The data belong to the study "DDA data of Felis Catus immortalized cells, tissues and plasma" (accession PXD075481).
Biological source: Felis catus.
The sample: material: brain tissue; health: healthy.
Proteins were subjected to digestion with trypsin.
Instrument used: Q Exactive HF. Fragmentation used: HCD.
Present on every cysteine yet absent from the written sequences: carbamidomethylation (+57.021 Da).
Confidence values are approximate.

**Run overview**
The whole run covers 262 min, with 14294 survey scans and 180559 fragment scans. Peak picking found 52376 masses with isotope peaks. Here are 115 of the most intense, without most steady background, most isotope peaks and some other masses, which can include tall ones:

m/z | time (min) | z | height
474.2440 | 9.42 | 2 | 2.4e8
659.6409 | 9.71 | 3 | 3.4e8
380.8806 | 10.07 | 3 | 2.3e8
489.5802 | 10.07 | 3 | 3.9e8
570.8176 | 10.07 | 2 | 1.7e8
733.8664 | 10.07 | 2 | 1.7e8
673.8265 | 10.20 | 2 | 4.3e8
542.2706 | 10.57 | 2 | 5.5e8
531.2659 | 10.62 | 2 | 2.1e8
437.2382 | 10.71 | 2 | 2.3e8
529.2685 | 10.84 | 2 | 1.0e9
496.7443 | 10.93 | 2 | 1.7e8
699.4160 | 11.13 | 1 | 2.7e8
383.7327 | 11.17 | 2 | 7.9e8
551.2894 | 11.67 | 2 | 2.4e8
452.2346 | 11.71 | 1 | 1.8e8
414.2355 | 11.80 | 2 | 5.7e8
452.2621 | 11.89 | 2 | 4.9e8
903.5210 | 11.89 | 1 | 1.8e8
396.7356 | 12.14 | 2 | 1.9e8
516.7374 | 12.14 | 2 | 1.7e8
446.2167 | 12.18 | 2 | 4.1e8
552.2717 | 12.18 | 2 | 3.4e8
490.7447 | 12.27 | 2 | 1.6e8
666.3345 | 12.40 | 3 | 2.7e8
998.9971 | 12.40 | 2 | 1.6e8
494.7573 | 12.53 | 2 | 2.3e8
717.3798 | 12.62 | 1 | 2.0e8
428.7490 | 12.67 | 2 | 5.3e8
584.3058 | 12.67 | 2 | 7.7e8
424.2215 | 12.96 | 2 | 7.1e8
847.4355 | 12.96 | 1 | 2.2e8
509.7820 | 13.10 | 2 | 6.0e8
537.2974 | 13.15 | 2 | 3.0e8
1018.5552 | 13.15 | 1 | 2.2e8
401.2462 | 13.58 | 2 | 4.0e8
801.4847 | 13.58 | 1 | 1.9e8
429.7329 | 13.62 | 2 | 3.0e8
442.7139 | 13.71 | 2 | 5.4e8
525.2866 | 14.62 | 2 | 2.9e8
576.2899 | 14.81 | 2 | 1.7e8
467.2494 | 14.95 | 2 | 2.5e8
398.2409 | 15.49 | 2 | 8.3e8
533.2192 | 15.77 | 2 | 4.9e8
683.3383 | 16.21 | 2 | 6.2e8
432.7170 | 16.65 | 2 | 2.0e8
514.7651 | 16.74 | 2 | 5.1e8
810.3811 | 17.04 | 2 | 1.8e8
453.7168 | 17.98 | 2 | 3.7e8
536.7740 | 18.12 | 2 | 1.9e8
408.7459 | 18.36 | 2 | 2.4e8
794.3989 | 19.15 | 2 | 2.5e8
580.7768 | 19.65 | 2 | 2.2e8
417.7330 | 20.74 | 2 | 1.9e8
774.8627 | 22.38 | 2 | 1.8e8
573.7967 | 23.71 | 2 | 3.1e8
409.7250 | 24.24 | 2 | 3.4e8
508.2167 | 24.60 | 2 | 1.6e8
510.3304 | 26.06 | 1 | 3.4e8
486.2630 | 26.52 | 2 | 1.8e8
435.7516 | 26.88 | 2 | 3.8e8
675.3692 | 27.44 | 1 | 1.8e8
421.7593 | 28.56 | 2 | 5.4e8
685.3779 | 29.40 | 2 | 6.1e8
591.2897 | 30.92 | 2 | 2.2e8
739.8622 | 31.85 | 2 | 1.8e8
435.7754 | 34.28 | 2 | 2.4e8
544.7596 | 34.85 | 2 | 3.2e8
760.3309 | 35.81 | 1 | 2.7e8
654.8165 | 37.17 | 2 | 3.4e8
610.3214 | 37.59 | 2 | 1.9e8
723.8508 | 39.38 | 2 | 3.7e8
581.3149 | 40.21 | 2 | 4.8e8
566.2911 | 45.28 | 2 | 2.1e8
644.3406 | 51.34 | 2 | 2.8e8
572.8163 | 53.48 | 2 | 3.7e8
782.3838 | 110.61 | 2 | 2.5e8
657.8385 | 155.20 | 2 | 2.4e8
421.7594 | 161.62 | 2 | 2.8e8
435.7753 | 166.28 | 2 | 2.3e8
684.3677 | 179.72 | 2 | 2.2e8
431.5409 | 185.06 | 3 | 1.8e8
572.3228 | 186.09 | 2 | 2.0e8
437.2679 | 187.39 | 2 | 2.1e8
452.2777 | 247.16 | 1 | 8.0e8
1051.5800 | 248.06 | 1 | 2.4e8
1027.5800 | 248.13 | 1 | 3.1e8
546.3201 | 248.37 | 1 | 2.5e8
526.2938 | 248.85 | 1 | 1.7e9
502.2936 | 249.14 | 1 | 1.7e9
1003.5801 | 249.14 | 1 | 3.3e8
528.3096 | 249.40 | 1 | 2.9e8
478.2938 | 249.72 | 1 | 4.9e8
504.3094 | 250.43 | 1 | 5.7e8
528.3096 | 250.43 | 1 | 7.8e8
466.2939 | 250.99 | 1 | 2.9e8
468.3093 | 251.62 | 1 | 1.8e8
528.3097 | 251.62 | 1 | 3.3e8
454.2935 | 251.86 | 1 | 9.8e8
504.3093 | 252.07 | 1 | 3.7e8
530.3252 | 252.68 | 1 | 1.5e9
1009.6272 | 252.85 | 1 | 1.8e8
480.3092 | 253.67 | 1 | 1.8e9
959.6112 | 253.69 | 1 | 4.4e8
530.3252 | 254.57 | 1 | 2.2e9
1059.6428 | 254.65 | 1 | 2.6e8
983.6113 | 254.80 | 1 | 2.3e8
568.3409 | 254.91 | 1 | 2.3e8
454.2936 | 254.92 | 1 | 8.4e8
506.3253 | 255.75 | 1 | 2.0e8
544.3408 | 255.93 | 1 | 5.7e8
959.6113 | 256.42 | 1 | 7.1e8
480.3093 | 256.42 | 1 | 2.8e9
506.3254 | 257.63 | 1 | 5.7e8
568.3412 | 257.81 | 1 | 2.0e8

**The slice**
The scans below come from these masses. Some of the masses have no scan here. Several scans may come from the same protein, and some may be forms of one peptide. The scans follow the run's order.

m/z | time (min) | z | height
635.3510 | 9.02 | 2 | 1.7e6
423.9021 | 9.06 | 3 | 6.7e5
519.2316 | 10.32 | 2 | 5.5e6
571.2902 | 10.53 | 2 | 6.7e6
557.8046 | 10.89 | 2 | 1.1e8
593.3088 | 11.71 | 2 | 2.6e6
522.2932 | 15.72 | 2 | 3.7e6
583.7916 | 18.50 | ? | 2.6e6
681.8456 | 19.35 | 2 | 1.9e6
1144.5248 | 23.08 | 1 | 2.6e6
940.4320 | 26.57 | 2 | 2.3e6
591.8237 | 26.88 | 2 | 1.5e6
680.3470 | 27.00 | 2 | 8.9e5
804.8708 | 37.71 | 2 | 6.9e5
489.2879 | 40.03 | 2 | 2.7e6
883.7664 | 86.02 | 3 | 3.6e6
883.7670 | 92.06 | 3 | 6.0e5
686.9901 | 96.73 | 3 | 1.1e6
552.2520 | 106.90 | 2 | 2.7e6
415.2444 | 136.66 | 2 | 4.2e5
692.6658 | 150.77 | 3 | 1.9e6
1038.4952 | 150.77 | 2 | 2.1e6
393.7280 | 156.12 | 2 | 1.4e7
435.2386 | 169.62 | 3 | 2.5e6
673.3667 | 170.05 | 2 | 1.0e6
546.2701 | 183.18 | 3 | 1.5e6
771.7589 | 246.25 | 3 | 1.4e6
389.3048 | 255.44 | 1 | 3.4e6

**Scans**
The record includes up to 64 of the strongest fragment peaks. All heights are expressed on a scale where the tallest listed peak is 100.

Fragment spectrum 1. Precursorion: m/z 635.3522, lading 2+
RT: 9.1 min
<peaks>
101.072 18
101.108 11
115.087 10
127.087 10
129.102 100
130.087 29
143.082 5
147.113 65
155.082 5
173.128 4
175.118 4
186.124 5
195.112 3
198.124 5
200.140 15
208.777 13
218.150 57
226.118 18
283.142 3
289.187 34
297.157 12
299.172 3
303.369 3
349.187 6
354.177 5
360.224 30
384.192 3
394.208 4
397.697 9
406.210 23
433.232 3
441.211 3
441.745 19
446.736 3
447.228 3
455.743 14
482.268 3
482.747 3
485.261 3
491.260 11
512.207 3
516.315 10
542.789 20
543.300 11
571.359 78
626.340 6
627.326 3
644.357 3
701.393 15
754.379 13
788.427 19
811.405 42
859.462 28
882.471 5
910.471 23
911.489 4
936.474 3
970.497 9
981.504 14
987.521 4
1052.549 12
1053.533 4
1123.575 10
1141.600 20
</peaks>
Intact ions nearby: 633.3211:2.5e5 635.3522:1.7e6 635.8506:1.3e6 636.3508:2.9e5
Best candidate: KGPQASGQGVAAAK
Certainty: confident, 99%
Peak annotations:
- immonium Q, 101.07
- a1, 101.11
- internal AA-CO, 115.09
- internal GP-CO, 127.09
- y1-H2O, 129.10
- y1-NH3, 130.09
- internal AA, 143.08
- y1, 147.11
- internal GP, 155.08
- b2, 186.12
- internal PQ-CO, 198.12
- y2-H2O, 200.14
- y2, 218.15
- internal PQ, 226.12
- internal GPQ, 283.14
- y3, 289.19
- internal PQA, 297.16
- internal GVAA, 299.17
- internal GPQA, 354.18
- y4, 360.22
- b4-NH3, 394.21
- b9-NH3^2, 397.70
- b9^2, 406.21
- internal PQASG, 441.21
- b10-H2O^2, 446.74
- b10-NH3^2, 447.23
- b10^2, 455.74
- b5, 482.27
- b11-NH3^2, 482.75
- y11-H2O^2, 485.26
- b11^2, 491.26
- y6, 516.32
- y12^2, 542.79
- p-H2O^2, 626.34
- y8, 701.39
- b8, 754.38
- y9, 788.43
- b9, 811.41
- y10, 859.46
- b10, 910.47
- y11-NH3, 970.50
- b11, 981.50
- y11, 987.52
- b12, 1052.55
- b13, 1123.58
- y13, 1141.60

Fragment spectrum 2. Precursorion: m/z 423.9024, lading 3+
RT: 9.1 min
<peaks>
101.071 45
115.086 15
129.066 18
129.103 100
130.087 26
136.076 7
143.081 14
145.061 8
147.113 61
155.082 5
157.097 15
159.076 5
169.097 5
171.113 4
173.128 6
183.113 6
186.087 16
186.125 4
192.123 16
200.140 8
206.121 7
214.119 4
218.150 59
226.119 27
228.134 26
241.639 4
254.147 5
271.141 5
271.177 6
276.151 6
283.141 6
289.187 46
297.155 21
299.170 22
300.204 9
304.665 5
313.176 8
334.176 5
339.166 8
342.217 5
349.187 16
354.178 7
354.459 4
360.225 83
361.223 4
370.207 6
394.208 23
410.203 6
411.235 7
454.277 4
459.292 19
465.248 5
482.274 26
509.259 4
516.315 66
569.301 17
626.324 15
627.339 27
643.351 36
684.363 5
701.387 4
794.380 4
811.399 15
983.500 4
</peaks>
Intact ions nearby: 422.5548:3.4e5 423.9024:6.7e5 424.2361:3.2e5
The same neutral mass as scan 1, in a different charge state and at about the same time. The peaks in common include scan 1's b5, b9, y1, y2, y3, y4, y6 and y8.
Best candidate: KGPQASGQGVAAAK
Certainty: confident, 99%
Peak annotations:
- immonium Q, 101.07
- internal AA-CO, 115.09
- y1-H2O, 129.10
- y1-NH3, 130.09
- internal AA, 143.08
- internal SG, 145.06
- y1, 147.11
- internal GP, 155.08
- internal GV, 157.10
- internal AS, 159.08
- b2-NH3, 169.10
- internal VA, 171.11
- internal GQ, 186.09
- b2, 186.13
- y2-H2O, 200.14
- b4^2, 206.12
- internal AAA, 214.12
- y2, 218.15
- internal PQ, 226.12
- internal GVA, 228.13
- b5^2, 241.64
- y3-H2O, 271.18
- b6-H2O^2, 276.15
- internal GPQ, 283.14
- y3, 289.19
- internal PQA, 297.16
- internal GVAA, 299.17
- b7-H2O^2, 304.67
- internal GPQA, 354.18
- y4, 360.23
- b4-NH3, 394.21
- b4, 411.24
- a5, 454.28
- y5, 459.29
- b5-NH3, 465.25
- b5, 482.27
- y6, 516.32
- b6, 569.30
- b7, 626.32
- y7-NH3, 627.34
- y8-NH3, 684.36
- y8, 701.39
- b9-NH3, 794.38
- b9, 811.40

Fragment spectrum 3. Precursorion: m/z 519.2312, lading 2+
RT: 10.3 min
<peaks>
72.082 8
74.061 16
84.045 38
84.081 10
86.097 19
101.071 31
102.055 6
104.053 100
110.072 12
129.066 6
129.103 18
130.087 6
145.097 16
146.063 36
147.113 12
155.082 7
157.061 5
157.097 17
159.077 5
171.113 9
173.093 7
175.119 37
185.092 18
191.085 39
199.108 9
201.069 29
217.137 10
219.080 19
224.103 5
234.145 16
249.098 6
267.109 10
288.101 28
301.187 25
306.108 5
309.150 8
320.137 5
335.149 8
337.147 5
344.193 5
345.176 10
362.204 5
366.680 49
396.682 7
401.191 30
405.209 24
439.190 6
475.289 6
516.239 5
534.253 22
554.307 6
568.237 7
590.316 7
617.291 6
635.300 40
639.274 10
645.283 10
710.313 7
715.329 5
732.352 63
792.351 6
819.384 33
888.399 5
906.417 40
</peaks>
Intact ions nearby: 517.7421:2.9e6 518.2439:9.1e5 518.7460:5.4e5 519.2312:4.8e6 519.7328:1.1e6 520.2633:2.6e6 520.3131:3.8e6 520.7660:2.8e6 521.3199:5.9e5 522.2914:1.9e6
Best candidate: MSSPTETER
Certainty: confident, 99%
Peak annotations:
- immonium T, 74.06
- immonium E-H2O, 84.05
- immonium E, 102.06
- immonium M, 104.05
- internal SP-CO, 157.10
- internal PT-CO, 171.11
- y1, 175.12
- internal SP, 185.09
- a2, 191.09
- internal PT, 199.11
- b2-H2O, 201.07
- b2, 219.08
- b3-H2O, 288.10
- b3, 306.11
- y5-H2O^2, 309.15
- y6^2, 366.68
- y7-H2O^2, 401.19
- y3, 405.21
- y4-H2O, 516.24
- y4, 534.25
- y5-H2O, 617.29
- y5, 635.30
- y6-NH3, 715.33
- y6, 732.35
- y7, 819.38
- y8-H2O, 888.40
- y8, 906.42

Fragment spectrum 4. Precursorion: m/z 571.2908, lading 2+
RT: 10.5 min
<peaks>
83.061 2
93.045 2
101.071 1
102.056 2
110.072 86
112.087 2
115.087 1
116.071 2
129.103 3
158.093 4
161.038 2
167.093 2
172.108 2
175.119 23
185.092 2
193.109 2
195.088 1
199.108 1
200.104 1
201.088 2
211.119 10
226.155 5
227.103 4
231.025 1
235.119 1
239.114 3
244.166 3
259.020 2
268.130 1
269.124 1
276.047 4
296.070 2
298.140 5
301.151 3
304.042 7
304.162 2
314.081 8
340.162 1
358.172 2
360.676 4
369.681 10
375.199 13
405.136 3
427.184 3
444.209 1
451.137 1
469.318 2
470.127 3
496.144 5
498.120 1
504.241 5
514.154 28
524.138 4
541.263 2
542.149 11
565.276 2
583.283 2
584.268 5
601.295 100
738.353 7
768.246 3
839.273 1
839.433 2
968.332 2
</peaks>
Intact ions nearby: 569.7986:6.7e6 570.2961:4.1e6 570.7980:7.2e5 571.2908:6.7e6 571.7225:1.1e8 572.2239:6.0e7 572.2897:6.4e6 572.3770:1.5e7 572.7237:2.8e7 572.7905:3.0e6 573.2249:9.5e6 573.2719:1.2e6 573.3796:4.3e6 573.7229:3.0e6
Best candidate: (+42.01)-AATEEEPKPK
Certainty: possible, 60%
Alternative assignments: SHKEREAER, unlikely, 15%
The fragments do not clearly separate these candidates.
Peak annotations, assuming the first:
- immonium E, 102.06
- y1-H2O, 129.10
- b2, 185.09
- y2-H2O, 226.16
- y2, 244.17
- b3-H2O, 268.13
- y4, 469.32

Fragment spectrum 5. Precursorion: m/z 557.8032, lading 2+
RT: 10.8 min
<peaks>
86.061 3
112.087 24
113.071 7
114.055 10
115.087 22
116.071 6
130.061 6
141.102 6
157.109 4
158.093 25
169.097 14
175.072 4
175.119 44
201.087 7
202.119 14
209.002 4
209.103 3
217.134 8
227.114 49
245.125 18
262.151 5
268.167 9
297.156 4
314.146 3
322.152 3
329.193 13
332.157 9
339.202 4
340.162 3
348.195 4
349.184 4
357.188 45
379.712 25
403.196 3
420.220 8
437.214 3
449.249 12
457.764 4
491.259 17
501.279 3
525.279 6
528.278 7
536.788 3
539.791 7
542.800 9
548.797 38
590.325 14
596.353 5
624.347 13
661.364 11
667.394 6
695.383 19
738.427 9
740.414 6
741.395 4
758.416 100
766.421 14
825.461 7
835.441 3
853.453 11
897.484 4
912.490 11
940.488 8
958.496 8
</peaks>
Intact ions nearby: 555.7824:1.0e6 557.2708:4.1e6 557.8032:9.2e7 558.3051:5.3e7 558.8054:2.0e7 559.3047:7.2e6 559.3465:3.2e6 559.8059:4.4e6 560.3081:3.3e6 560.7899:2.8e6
Best candidate: (+42.01)-ASRPAVAASSR
Certainty: confident, 99%
Peak annotations:
- a1, 86.06
- immonium R-NH3, 112.09
- b1, 114.06
- internal PA-CO, 141.10
- y1-H2O, 157.11
- y1-NH3, 158.09
- internal PA, 169.10
- internal SS, 175.07
- y1, 175.12
- b2, 201.09
- y2-NH3, 245.13
- y2, 262.15
- internal PAV, 268.17
- a3, 329.19
- y3-NH3, 332.16
- internal PAVA, 339.20
- b3-NH3, 340.16
- b7^2, 348.20
- y3, 349.18
- b3, 357.19
- y8^2, 379.71
- y4-NH3, 403.20
- y4, 420.22
- b4-NH3, 437.21
- y9-NH3^2, 449.25
- y9^2, 457.76
- y5, 491.26
- y10^2, 501.28
- b5, 525.28
- p-H2O^2, 548.80
- y6, 590.33
- a6, 596.35
- b6, 624.35
- y7, 661.36
- a7, 667.39
- b7, 695.38
- a8, 738.43
- y8-NH3, 741.40
- y8, 758.42
- b8, 766.42
- a9, 825.46
- b9-H2O, 835.44
- b9, 853.45
- y9-NH3, 897.48
- a10, 912.49
- b10, 940.49

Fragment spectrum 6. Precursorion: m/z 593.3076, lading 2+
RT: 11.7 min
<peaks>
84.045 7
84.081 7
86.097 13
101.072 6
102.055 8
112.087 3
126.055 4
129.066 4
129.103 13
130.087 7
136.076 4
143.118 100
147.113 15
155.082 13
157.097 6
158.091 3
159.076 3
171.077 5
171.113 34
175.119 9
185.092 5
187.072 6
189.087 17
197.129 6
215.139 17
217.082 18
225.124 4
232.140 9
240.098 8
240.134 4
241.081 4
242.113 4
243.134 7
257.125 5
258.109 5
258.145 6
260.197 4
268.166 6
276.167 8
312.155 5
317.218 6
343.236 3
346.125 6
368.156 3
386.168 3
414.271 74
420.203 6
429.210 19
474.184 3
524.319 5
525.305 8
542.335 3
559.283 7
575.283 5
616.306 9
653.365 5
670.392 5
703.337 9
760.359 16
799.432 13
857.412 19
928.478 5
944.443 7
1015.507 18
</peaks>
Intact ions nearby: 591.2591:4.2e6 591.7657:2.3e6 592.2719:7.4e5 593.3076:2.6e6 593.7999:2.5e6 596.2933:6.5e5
Best candidate: AVSEEQQPGLK
Certainty: confident, 99%
Peak annotations:
- immonium E-H2O, 84.05
- immonium K-NH3, 84.08
- immonium L/I, 86.10
- immonium Q, 101.07
- immonium E, 102.06
- y1-H2O, 129.10
- y1-NH3, 130.09
- a2, 143.12
- y1, 147.11
- internal PG, 155.08
- b2, 171.11
- internal SE-CO, 189.09
- internal SE, 217.08
- internal EQ-H2O, 240.10
- b3-H2O, 240.13
- internal QQ, 257.13
- internal EQ, 258.11
- b3, 258.15
- y2, 260.20
- internal PGL, 268.17
- y3, 317.22
- internal SEE, 346.13
- internal EQQ-H2O, 368.16
- internal EQQ, 386.17
- y4, 414.27
- internal SEEQ, 474.18
- y5-NH3, 525.31
- y5, 542.34
- y6-NH3, 653.37
- y6, 670.39
- y7, 799.43
- y8, 928.48
- y9, 1015.51

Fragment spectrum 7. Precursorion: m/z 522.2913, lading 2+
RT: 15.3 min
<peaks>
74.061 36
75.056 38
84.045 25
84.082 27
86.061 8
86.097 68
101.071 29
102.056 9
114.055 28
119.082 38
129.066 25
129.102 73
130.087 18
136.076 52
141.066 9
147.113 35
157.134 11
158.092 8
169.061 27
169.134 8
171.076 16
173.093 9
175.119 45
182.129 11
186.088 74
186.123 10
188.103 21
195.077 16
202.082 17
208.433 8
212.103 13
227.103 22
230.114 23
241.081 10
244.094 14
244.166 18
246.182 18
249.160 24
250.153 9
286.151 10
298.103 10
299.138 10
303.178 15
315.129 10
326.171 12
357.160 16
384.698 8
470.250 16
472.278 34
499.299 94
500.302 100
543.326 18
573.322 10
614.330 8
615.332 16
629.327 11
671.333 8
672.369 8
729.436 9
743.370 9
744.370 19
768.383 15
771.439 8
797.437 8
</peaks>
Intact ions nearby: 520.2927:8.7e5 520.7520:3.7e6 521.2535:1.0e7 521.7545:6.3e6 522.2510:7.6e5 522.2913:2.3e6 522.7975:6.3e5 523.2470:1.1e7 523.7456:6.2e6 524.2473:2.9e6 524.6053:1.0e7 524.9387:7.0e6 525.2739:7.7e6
Best candidate: TQQLTPEVK
Certainty: confident, 99%
Peak annotations:
- a1, 74.06
- immonium E-H2O, 84.05
- immonium K-NH3, 84.08
- immonium L/I, 86.10
- immonium Q, 101.07
- immonium E, 102.06
- y1-H2O, 129.10
- y1-NH3, 130.09
- y1, 147.11
- b2-H2O, 212.10
- b2, 230.11
- y2, 246.18
- y4, 472.28
- y5, 573.32
- y7-NH3, 797.44

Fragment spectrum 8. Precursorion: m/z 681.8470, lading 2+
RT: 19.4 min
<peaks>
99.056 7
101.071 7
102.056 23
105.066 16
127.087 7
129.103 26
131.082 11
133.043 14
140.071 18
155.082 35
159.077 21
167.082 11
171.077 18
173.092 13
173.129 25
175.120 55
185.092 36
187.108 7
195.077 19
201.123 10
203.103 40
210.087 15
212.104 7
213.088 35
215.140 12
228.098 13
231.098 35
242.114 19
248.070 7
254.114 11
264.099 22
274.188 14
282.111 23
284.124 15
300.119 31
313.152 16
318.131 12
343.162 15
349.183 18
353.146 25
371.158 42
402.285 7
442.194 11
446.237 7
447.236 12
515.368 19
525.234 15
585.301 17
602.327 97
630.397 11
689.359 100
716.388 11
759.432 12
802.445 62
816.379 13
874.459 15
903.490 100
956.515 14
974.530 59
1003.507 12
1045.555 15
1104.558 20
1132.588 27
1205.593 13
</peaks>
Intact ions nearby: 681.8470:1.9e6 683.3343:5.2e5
Best candidate: ETSAATLSPGVSSR
Certainty: confident, 99%
Peak annotations:
- a1, 102.06
- internal PG-CO, 127.09
- internal SA-CO, 131.08
- internal PG, 155.08
- internal SA, 159.08
- internal SP-H2O, 167.08
- internal AT, 173.09
- internal LS-CO, 173.13
- y1, 175.12
- internal SP, 185.09
- internal VS, 187.11
- internal LS, 201.12
- a2, 203.10
- b2-H2O, 213.09
- internal TL, 215.14
- b2, 231.10
- internal SPG, 242.11
- b3-H2O, 300.12
- b3, 318.13
- y3, 349.18
- b4-H2O, 371.16
- b5-H2O, 442.19
- y6-NH3, 585.30
- y6, 602.33
- y7, 689.36
- y8, 802.45
- y9, 903.49
- y10-H2O, 956.52
- y10, 974.53
- y11, 1045.56
- y12, 1132.59

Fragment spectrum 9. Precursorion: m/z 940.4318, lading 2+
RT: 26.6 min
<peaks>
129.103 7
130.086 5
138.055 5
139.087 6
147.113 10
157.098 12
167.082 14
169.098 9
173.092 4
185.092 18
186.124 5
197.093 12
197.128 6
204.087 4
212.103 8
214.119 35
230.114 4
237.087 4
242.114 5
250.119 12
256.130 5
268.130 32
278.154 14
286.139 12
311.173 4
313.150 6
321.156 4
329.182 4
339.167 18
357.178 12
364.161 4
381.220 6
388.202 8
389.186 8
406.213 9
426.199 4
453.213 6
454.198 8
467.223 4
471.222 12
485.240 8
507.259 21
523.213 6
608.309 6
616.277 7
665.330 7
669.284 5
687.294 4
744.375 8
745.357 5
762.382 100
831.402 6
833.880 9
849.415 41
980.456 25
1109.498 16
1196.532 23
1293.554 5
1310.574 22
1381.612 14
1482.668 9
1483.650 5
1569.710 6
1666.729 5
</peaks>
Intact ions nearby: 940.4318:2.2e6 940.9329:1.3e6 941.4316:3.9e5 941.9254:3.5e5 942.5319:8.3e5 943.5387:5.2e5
Best candidate: VNPSTANSEMSPGTTQMK
Certainty: confident, 99%
Peak annotations:
- y1-H2O, 129.10
- y1-NH3, 130.09
- y1, 147.11
- internal PS-CO, 157.10
- internal PS-H2O, 167.08
- internal TA, 173.09
- internal PS, 185.09
- a2, 186.12
- b2-NH3, 197.09
- internal NP, 212.10
- b2, 214.12
- internal TQ, 230.11
- internal SPG, 242.11
- internal PGT, 256.13
- internal PST-H2O, 268.13
- y2, 278.15
- internal PST, 286.14
- b3, 311.17
- internal PSTA, 357.18
- y3-H2O, 388.20
- y3-NH3, 389.19
- y3, 406.21
- internal PSTAN, 471.22
- internal PGTTQ, 485.24
- y4, 507.26
- y5, 608.31
- internal PGTTQM, 616.28
- y6, 665.33
- y7-H2O, 744.38
- y7-NH3, 745.36
- y7, 762.38
- y8-H2O, 831.40
- y16^2, 833.88
- y8, 849.42
- y9, 980.46
- y10, 1109.50
- y11, 1196.53
- y12-NH3, 1293.55
- y12, 1310.57
- y13, 1381.61
- y14, 1482.67

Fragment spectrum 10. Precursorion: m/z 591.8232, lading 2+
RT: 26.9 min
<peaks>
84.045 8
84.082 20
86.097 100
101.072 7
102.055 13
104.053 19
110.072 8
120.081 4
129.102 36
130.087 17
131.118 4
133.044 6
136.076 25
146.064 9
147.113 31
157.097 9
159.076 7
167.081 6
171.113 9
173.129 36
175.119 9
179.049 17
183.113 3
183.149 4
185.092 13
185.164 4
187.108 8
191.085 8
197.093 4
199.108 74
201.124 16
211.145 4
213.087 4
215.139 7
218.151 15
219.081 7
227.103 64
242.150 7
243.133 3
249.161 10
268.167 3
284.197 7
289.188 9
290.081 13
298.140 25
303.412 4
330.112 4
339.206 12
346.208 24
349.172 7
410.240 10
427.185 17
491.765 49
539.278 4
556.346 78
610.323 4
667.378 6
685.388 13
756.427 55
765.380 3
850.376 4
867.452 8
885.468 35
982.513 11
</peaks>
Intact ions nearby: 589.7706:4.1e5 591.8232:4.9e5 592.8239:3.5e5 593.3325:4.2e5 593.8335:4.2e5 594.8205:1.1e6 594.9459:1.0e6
Best candidate: LSPEAEPLGAAK
Certainty: confident, 99%
Peak annotations:
- immonium E-H2O, 84.05
- immonium K-NH3, 84.08
- immonium L/I, 86.10
- immonium E, 102.06
- y1-H2O, 129.10
- y1-NH3, 130.09
- y1, 147.11
- internal SP-CO, 157.10
- internal SP-H2O, 167.08
- internal LG, 171.11
- a2, 173.13
- b2-H2O, 183.11
- internal PL-CO, 183.15
- internal SP, 185.09
- internal PE-CO, 199.11
- b2, 201.12
- internal PL, 211.15
- y2, 218.15
- internal PE, 227.10
- internal LGA, 242.15
- internal PLG, 268.17
- y3, 289.19
- internal PEA, 298.14
- internal PLGA, 339.21
- y4, 346.21
- internal PLGAA, 410.24
- internal PEAE, 427.19
- y10^2, 491.77
- y6, 556.35
- y7-H2O, 667.38
- y7, 685.39
- y8, 756.43
- y9-H2O, 867.45
- y9, 885.47

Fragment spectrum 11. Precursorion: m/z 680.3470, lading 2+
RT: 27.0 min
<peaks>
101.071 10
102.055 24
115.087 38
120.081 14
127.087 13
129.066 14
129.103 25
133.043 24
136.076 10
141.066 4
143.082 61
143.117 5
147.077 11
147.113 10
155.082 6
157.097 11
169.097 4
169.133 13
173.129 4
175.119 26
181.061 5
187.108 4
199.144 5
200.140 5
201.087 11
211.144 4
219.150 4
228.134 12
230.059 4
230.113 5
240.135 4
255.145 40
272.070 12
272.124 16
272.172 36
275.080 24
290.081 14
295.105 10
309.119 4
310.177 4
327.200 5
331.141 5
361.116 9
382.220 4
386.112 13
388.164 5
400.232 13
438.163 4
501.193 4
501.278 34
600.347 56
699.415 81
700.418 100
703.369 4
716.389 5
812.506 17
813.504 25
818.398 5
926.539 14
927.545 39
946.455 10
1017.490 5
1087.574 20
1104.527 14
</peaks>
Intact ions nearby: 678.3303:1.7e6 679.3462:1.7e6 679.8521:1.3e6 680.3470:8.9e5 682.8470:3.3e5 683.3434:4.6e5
Best candidate: GVVSAQDASLQER
Certainty: probable, 90%
Peak annotations:
- immonium Q, 101.07
- immonium E, 102.06
- a2, 129.10
- b2, 157.10
- y1, 175.12
- y6, 703.37
- y7, 818.40
- y8, 946.46
- y9, 1017.49
- y10, 1104.53
Probably co-isolated: AAECNIVVTQPR/2 at m/z 679.35, with b2 143.08, b3 272.12, y2 272.17, y3 400.23, y4 501.28, y5 600.35, y6 699.42, y8 926.54

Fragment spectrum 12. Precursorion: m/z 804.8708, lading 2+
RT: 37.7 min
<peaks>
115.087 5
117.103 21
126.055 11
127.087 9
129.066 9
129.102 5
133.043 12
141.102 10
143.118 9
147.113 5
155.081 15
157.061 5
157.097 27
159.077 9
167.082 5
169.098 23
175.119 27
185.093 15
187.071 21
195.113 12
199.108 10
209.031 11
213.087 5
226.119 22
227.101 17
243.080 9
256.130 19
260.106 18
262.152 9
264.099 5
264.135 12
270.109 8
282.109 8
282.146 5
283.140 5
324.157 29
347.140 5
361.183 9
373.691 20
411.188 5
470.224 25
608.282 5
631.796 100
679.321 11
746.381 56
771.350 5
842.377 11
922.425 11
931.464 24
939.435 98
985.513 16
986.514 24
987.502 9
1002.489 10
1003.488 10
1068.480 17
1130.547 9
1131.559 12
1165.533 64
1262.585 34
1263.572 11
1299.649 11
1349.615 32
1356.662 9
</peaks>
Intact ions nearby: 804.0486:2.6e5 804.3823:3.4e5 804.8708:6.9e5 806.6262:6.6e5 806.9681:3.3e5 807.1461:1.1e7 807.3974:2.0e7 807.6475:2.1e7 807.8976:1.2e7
Best candidate: VCSPPEPYAMQSSR
Certainty: confident, 99%
Peak annotations:
- immonium C(cam), 133.04
- internal SP-CO, 157.10
- internal SP-H2O, 167.08
- y1, 175.12
- internal SP, 185.09
- internal PP, 195.11
- internal PE-CO, 199.11
- internal PE, 227.10
- b2, 260.11
- y2, 262.15
- internal SPP-H2O, 264.14
- internal SPP, 282.15
- internal PPE, 324.16
- b3, 347.14
- internal SPPE, 411.19
- y8^2, 470.22
- y5, 608.28
- y11^2, 631.80
- y6, 679.32
- y7, 842.38
- y8, 939.44
- y9, 1068.48
- y10, 1165.53
- y11, 1262.59
- y12, 1349.62

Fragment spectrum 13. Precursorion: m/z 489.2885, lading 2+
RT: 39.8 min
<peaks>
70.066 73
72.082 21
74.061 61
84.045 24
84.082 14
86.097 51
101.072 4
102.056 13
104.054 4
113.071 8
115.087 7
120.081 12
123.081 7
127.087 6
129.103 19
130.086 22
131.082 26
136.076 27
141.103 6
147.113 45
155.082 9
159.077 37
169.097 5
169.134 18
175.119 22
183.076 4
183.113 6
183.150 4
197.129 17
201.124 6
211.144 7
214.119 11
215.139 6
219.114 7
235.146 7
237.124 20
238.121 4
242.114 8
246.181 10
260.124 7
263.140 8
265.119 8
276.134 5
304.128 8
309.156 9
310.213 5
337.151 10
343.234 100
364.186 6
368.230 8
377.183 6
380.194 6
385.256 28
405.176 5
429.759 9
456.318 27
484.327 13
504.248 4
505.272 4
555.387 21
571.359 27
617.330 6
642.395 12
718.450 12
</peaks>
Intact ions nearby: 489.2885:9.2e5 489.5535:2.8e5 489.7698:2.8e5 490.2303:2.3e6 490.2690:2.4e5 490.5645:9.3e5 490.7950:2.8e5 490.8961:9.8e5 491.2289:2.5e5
Best candidate: TGTYVLPVK
Certainty: confident, 99%
Peak annotations:
- immonium P, 70.07
- immonium V, 72.08
- a1, 74.06
- immonium K-NH3, 84.08
- immonium L/I, 86.10
- y1-H2O, 129.10
- y1-NH3, 130.09
- a2, 131.08
- immonium Y, 136.08
- y1, 147.11
- b2, 159.08
- internal PV-CO, 169.13
- internal LP-CO, 183.15
- internal PV, 197.13
- internal LP, 211.14
- internal YV-CO, 235.15
- internal TY-CO, 237.12
- b3-H2O, 242.11
- y2, 246.18
- b3, 260.12
- internal YV, 263.14
- internal TY, 265.12
- internal VLP, 310.21
- y3, 343.23
- internal TYV, 364.19
- b4-H2O, 405.18
- y8-H2O^2, 429.76
- y4, 456.32
- b5-H2O, 504.25
- y5, 555.39
- b6-H2O, 617.33
- y6, 718.45

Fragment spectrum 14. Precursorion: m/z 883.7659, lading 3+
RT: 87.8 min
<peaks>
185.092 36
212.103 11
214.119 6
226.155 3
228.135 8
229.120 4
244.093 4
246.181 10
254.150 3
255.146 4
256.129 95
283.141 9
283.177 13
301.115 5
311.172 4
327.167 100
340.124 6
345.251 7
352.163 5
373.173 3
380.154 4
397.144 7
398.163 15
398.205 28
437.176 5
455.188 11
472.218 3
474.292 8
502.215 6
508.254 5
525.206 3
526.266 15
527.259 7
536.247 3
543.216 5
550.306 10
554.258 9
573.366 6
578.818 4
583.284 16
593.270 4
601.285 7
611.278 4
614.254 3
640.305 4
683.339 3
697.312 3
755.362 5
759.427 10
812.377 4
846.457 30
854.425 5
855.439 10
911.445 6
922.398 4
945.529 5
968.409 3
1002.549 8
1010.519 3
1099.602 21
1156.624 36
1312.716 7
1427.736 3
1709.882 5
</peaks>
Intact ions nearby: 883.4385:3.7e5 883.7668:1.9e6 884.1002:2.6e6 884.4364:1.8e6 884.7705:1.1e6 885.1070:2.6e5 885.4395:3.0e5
Best candidate: (+42.01)-AAAAAQGGGGGEPGGADGVGPGVSGEVEVVK
Certainty: confident, 99%
Peak annotations:
- b2, 185.09
- internal PGG, 212.10
- internal AAA, 214.12
- a3, 228.14
- internal EV, 229.12
- internal GGE, 244.09
- y2, 246.18
- internal VGP, 254.15
- b3, 256.13
- internal PGGA, 283.14
- internal GGGE, 301.12
- internal GVGP, 311.17
- b4, 327.17
- y3, 345.25
- internal VSGE, 373.17
- b5, 398.21
- internal PGGADG, 455.19
- y4, 474.29
- b6-H2O, 508.25
- b6, 526.27
- y11^2, 550.31
- y5, 573.37
- y12^2, 578.82
- b7, 583.28
- b8, 640.31
- y7, 759.43
- y8, 846.46
- y19^2, 855.44
- y20-NH3^2, 911.45
- b12-H2O, 922.40
- y9, 945.53
- y10, 1002.55
- y11, 1099.60
- y12, 1156.62
- y14, 1312.72
- y15, 1427.74
- y19, 1709.88

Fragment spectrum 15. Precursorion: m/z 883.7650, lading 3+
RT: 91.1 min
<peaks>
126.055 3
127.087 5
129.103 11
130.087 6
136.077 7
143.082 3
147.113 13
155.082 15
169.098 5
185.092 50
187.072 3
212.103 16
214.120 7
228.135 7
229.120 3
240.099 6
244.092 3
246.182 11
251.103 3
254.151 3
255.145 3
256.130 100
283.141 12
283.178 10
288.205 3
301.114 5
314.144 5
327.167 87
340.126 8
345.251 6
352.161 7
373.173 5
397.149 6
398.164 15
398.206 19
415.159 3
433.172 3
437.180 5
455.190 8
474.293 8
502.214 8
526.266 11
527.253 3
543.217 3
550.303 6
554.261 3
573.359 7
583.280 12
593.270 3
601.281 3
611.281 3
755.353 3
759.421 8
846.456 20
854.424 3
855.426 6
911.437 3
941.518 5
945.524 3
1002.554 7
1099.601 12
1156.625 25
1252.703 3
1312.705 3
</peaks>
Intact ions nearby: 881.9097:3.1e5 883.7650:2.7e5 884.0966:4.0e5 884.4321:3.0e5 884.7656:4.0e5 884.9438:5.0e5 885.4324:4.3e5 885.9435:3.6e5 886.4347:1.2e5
The same precursor as scan 14, but 3 min later. The peaks in common include scan 14's y7, y8, y9, y10, y11, y11^2, y12 and y14.
Best candidate: (+42.01)-AAAAAQGGGGGEPGGADGVGPGVSGEVEVVK
Certainty: confident, 99%
Peak annotations:
- internal PG-CO, 127.09
- y1-H2O, 129.10
- y1-NH3, 130.09
- internal AA, 143.08
- y1, 147.11
- internal PG, 155.08
- b2, 185.09
- internal GE, 187.07
- internal PGG, 212.10
- internal AAA, 214.12
- a3, 228.14
- internal EV, 229.12
- internal GGE, 244.09
- y2, 246.18
- internal VGP, 254.15
- b3, 256.13
- internal PGGA, 283.14
- internal GGGE, 301.11
- internal AQGG, 314.14
- b4, 327.17
- y3, 345.25
- internal VSGE, 373.17
- internal PGGAD, 398.16
- b5, 398.21
- internal PGGADG, 455.19
- y4, 474.29
- b6, 526.27
- y11^2, 550.30
- y5, 573.36
- b7, 583.28
- y7, 759.42
- y8, 846.46
- y20-NH3^2, 911.44
- y9, 945.52
- y10, 1002.55
- y11, 1099.60
- y12, 1156.63
- y14, 1312.71

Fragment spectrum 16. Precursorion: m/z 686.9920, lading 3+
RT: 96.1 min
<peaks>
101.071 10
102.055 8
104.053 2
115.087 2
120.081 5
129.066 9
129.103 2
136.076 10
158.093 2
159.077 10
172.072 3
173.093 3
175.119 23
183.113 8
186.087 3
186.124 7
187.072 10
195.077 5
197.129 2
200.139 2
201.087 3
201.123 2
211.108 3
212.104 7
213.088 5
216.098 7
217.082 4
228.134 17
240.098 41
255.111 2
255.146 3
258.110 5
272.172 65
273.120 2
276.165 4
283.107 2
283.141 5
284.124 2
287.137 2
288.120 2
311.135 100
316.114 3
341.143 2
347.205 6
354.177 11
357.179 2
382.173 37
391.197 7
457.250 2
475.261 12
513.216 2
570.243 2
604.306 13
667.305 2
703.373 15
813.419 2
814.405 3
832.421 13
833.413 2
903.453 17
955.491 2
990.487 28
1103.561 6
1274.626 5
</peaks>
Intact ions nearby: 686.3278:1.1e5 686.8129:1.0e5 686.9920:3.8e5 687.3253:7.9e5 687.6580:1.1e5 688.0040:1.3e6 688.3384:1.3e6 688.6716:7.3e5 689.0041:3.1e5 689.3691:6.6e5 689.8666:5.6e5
Best candidate: (-17.03)-QQAAMGSQGNLSAEVEQATR
Certainty: confident, 99%
Peak annotations:
- immonium Q, 101.07
- immonium E, 102.06
- immonium M, 104.05
- y1-NH3, 158.09
- internal SA, 159.08
- internal GN, 172.07
- internal AT, 173.09
- y1, 175.12
- internal LS-H2O, 183.11
- internal QG, 186.09
- internal NL-CO, 200.14
- internal AE, 201.09
- internal LS, 201.12
- a2, 212.10
- internal SQ, 216.10
- internal NL, 228.13
- b2, 240.10
- internal GSQ-H2O, 255.11
- internal EQ, 258.11
- internal GSQ, 273.12
- y2, 276.17
- a3, 283.14
- internal SAE, 288.12
- b3, 311.14
- y3, 347.21
- a4, 354.18
- internal VEQ, 357.18
- b4, 382.17
- y4-H2O, 457.25
- y4, 475.26
- b5, 513.22
- b6, 570.24
- y5, 604.31
- y6, 703.37
- y7-H2O, 814.41
- y7, 832.42
- y8, 903.45
- y9, 990.49
- y10, 1103.56
- y12, 1274.63

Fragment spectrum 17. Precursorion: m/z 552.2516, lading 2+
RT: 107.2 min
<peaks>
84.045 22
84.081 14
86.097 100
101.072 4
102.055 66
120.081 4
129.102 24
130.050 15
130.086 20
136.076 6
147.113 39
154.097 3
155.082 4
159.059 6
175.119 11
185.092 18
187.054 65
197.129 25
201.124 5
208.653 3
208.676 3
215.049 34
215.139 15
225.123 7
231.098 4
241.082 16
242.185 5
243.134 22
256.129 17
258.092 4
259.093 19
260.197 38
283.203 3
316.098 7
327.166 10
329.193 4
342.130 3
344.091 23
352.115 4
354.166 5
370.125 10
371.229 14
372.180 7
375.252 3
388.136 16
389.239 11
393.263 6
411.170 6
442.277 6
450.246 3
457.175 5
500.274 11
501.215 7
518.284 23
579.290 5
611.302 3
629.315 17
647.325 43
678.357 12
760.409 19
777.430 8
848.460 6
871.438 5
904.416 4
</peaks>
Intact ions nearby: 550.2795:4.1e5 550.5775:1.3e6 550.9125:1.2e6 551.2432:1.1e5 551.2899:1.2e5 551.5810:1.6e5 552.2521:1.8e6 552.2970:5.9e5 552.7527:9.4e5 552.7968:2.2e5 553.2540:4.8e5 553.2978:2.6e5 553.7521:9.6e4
Best candidate: not identified

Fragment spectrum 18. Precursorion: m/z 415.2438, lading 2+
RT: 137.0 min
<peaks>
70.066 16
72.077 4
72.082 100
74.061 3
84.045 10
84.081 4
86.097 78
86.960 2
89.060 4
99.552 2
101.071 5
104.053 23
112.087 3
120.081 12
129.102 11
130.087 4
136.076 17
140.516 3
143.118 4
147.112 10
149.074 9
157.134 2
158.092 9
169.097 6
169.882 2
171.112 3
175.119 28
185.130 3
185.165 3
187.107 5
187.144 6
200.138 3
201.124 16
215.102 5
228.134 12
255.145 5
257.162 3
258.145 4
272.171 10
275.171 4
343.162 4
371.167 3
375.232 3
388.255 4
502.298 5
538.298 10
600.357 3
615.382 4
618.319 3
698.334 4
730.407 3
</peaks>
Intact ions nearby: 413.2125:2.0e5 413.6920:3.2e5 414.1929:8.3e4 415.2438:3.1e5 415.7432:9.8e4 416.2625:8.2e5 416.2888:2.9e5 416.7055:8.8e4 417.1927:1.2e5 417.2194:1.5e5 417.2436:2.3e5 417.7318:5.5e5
Best candidate: VDINLQK
Certainty: confident, 99%
Peak annotations:
- immonium V, 72.08
- immonium Q-NH3, 84.05
- immonium K-NH3, 84.08
- immonium L/I, 86.10
- immonium Q, 101.07
- y1-H2O, 129.10
- y1-NH3, 130.09
- y1, 147.11
- a2, 187.11
- internal IN-CO, 200.14
- b2, 215.10
- internal IN, 228.13
- y2-H2O, 257.16
- y2-NH3, 258.15
- y2, 275.17
- internal DIN, 343.16
- y3, 388.26
- y4, 502.30
- y5, 615.38
- y6, 730.41

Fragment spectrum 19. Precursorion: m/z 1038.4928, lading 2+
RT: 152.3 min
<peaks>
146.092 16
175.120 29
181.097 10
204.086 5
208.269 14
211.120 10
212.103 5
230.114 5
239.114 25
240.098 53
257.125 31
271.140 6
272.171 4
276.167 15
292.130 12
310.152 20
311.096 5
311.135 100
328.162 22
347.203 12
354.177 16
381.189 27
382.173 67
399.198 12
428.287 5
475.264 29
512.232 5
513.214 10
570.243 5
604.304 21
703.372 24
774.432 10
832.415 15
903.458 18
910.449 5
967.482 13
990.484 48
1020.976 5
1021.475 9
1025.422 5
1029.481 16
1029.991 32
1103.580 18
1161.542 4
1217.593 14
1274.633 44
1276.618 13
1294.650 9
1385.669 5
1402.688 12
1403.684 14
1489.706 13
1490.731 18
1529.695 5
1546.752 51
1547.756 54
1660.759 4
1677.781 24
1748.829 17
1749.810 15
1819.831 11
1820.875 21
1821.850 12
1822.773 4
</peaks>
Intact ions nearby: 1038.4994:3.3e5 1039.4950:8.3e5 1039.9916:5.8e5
Relative to scan 16, this peptide measures about 17.02 Da heavier. Recurring here: that scan's y4, y5, y6, y7, y8, y9, y10 and y12. Moved by the same mass: scan 16's b4 to 399.20.
Best candidate: QQAAMGSQGNLSAEVEQATR
Certainty: confident, 99%
Peak annotations:
- y1, 175.12
- b2-H2O, 239.11
- b2-NH3, 240.10
- b2, 257.13
- internal QAA, 271.14
- y2, 276.17
- b3-H2O, 310.15
- b3-NH3, 311.14
- b3, 328.16
- y3, 347.20
- b4-H2O, 381.19
- b4-NH3, 382.17
- b4, 399.20
- y4, 475.26
- b5-H2O, 512.23
- b5-NH3, 513.21
- b6-NH3, 570.24
- y5, 604.30
- y6, 703.37
- y7, 832.42
- y8, 903.46
- y18^2, 910.45
- y9, 990.48
- p-H2O^2, 1029.48
- p-NH3^2, 1029.99
- y10, 1103.58
- y11, 1217.59
- y12, 1274.63
- y13-NH3, 1385.67
- y13, 1402.69
- y13 13C, 1403.68
- y14, 1489.71
- y15-NH3, 1529.70
- y15, 1546.75
- y15 13C, 1547.76
- y16-NH3, 1660.76
- y16, 1677.78
- y17, 1748.83
- y18, 1819.83

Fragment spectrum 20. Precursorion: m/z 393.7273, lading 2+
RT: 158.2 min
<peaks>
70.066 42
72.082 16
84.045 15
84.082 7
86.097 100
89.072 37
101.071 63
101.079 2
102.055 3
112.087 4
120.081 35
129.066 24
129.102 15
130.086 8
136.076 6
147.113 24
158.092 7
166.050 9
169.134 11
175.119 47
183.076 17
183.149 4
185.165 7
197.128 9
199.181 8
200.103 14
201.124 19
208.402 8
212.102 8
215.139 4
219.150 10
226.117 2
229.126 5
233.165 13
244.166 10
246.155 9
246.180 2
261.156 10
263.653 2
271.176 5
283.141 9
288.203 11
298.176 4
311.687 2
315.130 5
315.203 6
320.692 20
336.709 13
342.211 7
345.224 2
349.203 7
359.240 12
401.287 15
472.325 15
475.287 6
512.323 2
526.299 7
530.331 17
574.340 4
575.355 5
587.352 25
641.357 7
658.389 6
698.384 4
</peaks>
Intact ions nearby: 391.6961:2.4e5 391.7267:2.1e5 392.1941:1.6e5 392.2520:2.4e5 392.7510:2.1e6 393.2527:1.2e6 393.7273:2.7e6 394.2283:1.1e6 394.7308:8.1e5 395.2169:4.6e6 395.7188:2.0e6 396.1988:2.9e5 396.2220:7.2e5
Best candidate: GAQELIR
Certainty: probable, 85%
Peak annotations:
- immonium E-H2O, 84.05
- immonium L/I, 86.10
- a2, 101.07
- immonium E, 102.06
- immonium R-NH3, 112.09
- b2, 129.07
- y1-NH3, 158.09
- y1, 175.12
- y2-NH3, 271.18
- y2, 288.20
- y5-H2O^2, 320.69
- y3, 401.29
- y4-H2O, 512.32
- y4, 530.33
- y5-NH3, 641.36
- y5, 658.39
Probably co-isolated: AQDILAR/2 at m/z 393.73, with b2 200.10, y2 246.16, b3 315.13, y3 359.24, y4 472.33, y5 587.35

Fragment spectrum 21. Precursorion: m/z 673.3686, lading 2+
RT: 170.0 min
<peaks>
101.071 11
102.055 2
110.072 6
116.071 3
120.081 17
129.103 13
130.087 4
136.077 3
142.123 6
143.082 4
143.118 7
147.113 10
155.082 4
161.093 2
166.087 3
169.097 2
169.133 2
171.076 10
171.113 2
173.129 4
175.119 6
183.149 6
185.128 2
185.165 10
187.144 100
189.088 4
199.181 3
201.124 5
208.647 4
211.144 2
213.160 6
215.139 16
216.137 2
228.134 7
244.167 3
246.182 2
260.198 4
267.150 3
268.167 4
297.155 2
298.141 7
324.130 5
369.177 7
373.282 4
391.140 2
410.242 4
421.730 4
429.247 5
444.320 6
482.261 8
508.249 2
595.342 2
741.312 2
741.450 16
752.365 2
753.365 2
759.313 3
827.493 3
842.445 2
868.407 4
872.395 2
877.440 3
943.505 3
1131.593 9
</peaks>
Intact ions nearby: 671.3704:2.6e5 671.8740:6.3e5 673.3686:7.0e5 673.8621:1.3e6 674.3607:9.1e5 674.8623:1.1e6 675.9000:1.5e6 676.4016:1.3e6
Best candidate: TISTSDPAEALIK
Certainty: confident, 99%
Peak annotations:
- immonium E, 102.06
- y1-H2O, 129.10
- y1-NH3, 130.09
- y1, 147.11
- internal ST-CO, 161.09
- internal PA, 169.10
- internal ST-H2O, 171.08
- internal IS-CO, 173.13
- internal AL, 185.13
- a2, 187.14
- internal ST, 189.09
- internal IS, 201.12
- b2, 215.14
- y2, 260.20
- internal PAE, 298.14
- internal PAEA, 369.18
- y3, 373.28
- y4, 444.32
- internal PAEAL, 482.26
- y7, 741.45
- y9, 943.51
- y11, 1131.59

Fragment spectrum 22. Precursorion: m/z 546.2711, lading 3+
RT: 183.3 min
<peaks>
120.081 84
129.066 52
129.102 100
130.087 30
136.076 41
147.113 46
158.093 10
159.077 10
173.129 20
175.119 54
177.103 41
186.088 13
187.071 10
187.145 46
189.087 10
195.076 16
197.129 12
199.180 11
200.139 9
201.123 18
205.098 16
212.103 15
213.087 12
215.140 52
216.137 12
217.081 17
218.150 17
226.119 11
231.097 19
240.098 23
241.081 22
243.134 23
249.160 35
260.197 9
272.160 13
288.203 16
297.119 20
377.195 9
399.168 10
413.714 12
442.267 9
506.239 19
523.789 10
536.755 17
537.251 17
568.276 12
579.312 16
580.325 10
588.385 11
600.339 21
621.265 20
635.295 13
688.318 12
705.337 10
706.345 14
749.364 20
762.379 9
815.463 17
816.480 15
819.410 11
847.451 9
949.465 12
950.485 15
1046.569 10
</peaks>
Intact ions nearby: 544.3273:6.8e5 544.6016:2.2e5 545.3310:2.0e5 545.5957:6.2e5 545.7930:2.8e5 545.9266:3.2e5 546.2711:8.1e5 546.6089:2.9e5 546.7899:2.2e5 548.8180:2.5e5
Best candidate: EQGFETEDIKEIAK
Certainty: probable, 90%
Peak annotations:
- immonium F, 120.08
- y1-H2O, 129.10
- y1-NH3, 130.09
- y1, 147.11
- y2-H2O, 200.14
- y2-NH3, 201.12
- y2, 218.15
- b2-H2O, 240.10
- b2-NH3, 241.08
- b3-H2O, 297.12
- y4-H2O, 442.27
- y9^2, 523.79
- y7, 816.48
- y9, 1046.57

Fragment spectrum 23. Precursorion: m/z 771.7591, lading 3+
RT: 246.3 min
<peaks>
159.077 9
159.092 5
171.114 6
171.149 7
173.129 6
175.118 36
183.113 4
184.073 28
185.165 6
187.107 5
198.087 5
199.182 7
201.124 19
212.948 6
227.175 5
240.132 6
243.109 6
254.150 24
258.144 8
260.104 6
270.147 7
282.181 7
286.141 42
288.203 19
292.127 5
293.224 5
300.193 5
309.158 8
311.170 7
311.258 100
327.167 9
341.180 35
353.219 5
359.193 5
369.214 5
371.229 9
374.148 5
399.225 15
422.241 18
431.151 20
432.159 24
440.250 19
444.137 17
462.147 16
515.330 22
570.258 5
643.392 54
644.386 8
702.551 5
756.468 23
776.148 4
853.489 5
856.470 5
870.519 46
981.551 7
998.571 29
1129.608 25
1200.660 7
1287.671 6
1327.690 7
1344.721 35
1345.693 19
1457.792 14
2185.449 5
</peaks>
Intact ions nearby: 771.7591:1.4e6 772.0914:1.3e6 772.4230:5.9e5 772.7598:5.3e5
Best candidate: ASISVLGDILGSAMQNIQNLLR
Certainty: confident, 99%
Peak annotations:
- b2, 159.08
- internal LG, 171.11
- internal SI-CO, 173.13
- y1, 175.12
- internal SI-H2O, 183.11
- internal SV, 187.11
- internal IL-CO, 199.18
- internal SI, 201.12
- internal IL, 227.18
- internal LGS-H2O, 240.13
- internal QN, 243.11
- b3-H2O, 254.15
- internal LGS, 258.14
- internal MQ, 260.10
- internal ISV-H2O, 282.18
- internal LGD, 286.14
- y2, 288.20
- internal ISV, 300.19
- b4-H2O, 341.18
- b4, 359.19
- internal ILGS, 371.23
- internal MQN, 374.15
- internal LGDI, 399.23
- b5-H2O, 440.25
- y4, 515.33
- y5, 643.39
- y6, 756.47
- y7-NH3, 853.49
- b9, 856.47
- y7, 870.52
- y8-NH3, 981.55
- y8, 998.57
- y9, 1129.61
- y10, 1200.66
- y11, 1287.67
- y12-NH3, 1327.69
- y12, 1344.72
- y13, 1457.79

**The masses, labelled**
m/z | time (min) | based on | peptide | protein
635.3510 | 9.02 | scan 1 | KGPQASGQGVAAAK | CC2D1B
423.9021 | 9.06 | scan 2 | KGPQASGQGVAAAK | CC2D1B
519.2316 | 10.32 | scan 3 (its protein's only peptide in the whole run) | MSSPTETER | S100A11 (rests on one peptide)
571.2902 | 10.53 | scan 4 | (+42.01)-AATEEEPKPK (uncertain) | ADK, if the peptide is right
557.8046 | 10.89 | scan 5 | (+42.01)-ASRPAVAASSR | UQCRB
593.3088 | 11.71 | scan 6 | AVSEEQQPGLK | ABCF1
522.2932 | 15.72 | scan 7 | TQQLTPEVK | A2M
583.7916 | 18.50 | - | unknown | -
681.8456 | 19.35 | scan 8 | ETSAATLSPGVSSR | TEX264
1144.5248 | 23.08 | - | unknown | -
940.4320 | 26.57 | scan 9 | VNPSTANSEMSPGTTQMK | GPR158
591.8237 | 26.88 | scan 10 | LSPEAEPLGAAK | TEX264
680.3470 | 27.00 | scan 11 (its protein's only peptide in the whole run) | GVVSAQDASLQER | CCP110 (rests on one peptide)
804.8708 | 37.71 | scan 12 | VCSPPEPYAMQSSR | A2M
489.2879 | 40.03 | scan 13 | TGTYVLPVK | A2M
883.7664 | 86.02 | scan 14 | (+42.01)-AAAAAQGGGGGEPGGADGVGPGVSGEVEVVK | MAPK3
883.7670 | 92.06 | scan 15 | (+42.01)-AAAAAQGGGGGEPGGADGVGPGVSGEVEVVK | MAPK3
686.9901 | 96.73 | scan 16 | (-17.03)-QQAAMGSQGNLSAEVEQATR | ATP6V1G2
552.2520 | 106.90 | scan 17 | unknown | -
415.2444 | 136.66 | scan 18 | VDINLQK | GPR158
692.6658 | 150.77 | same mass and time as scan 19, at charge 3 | QQAAMGSQGNLSAEVEQATR | ATP6V1G2
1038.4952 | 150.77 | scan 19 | QQAAMGSQGNLSAEVEQATR | ATP6V1G2
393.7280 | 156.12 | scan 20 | GAQELIR | -
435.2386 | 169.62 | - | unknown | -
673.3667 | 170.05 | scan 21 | TISTSDPAEALIK | MTDH
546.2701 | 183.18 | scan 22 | EQGFETEDIKEIAK | ADK
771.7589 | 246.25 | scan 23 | ASISVLGDILGSAMQNIQNLLR | A2M
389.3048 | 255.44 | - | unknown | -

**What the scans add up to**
- Scans 7, 12, 13 and 23: 4 peptides of Alpha-2-macroglobulin (A2M, A0ABI7YCN6). These scans cover residues 497-505, 679-692, 936-957 and 983-991 of its 1464 residues.
- Scans 8 and 10: 2 peptides of Testis expressed 264, ER-phagy receptor (TEX264, A0ABI8AQ65). These scans cover residues 259-272 and 311-322 of its 335 residues.
- Scans 9 and 18: 2 peptides of G-protein coupled receptors family 3 profile domain-containing protein (GPR158, A0ABI7YDC2). These scans cover residues 303-309 and 978-995 of its 1203 residues.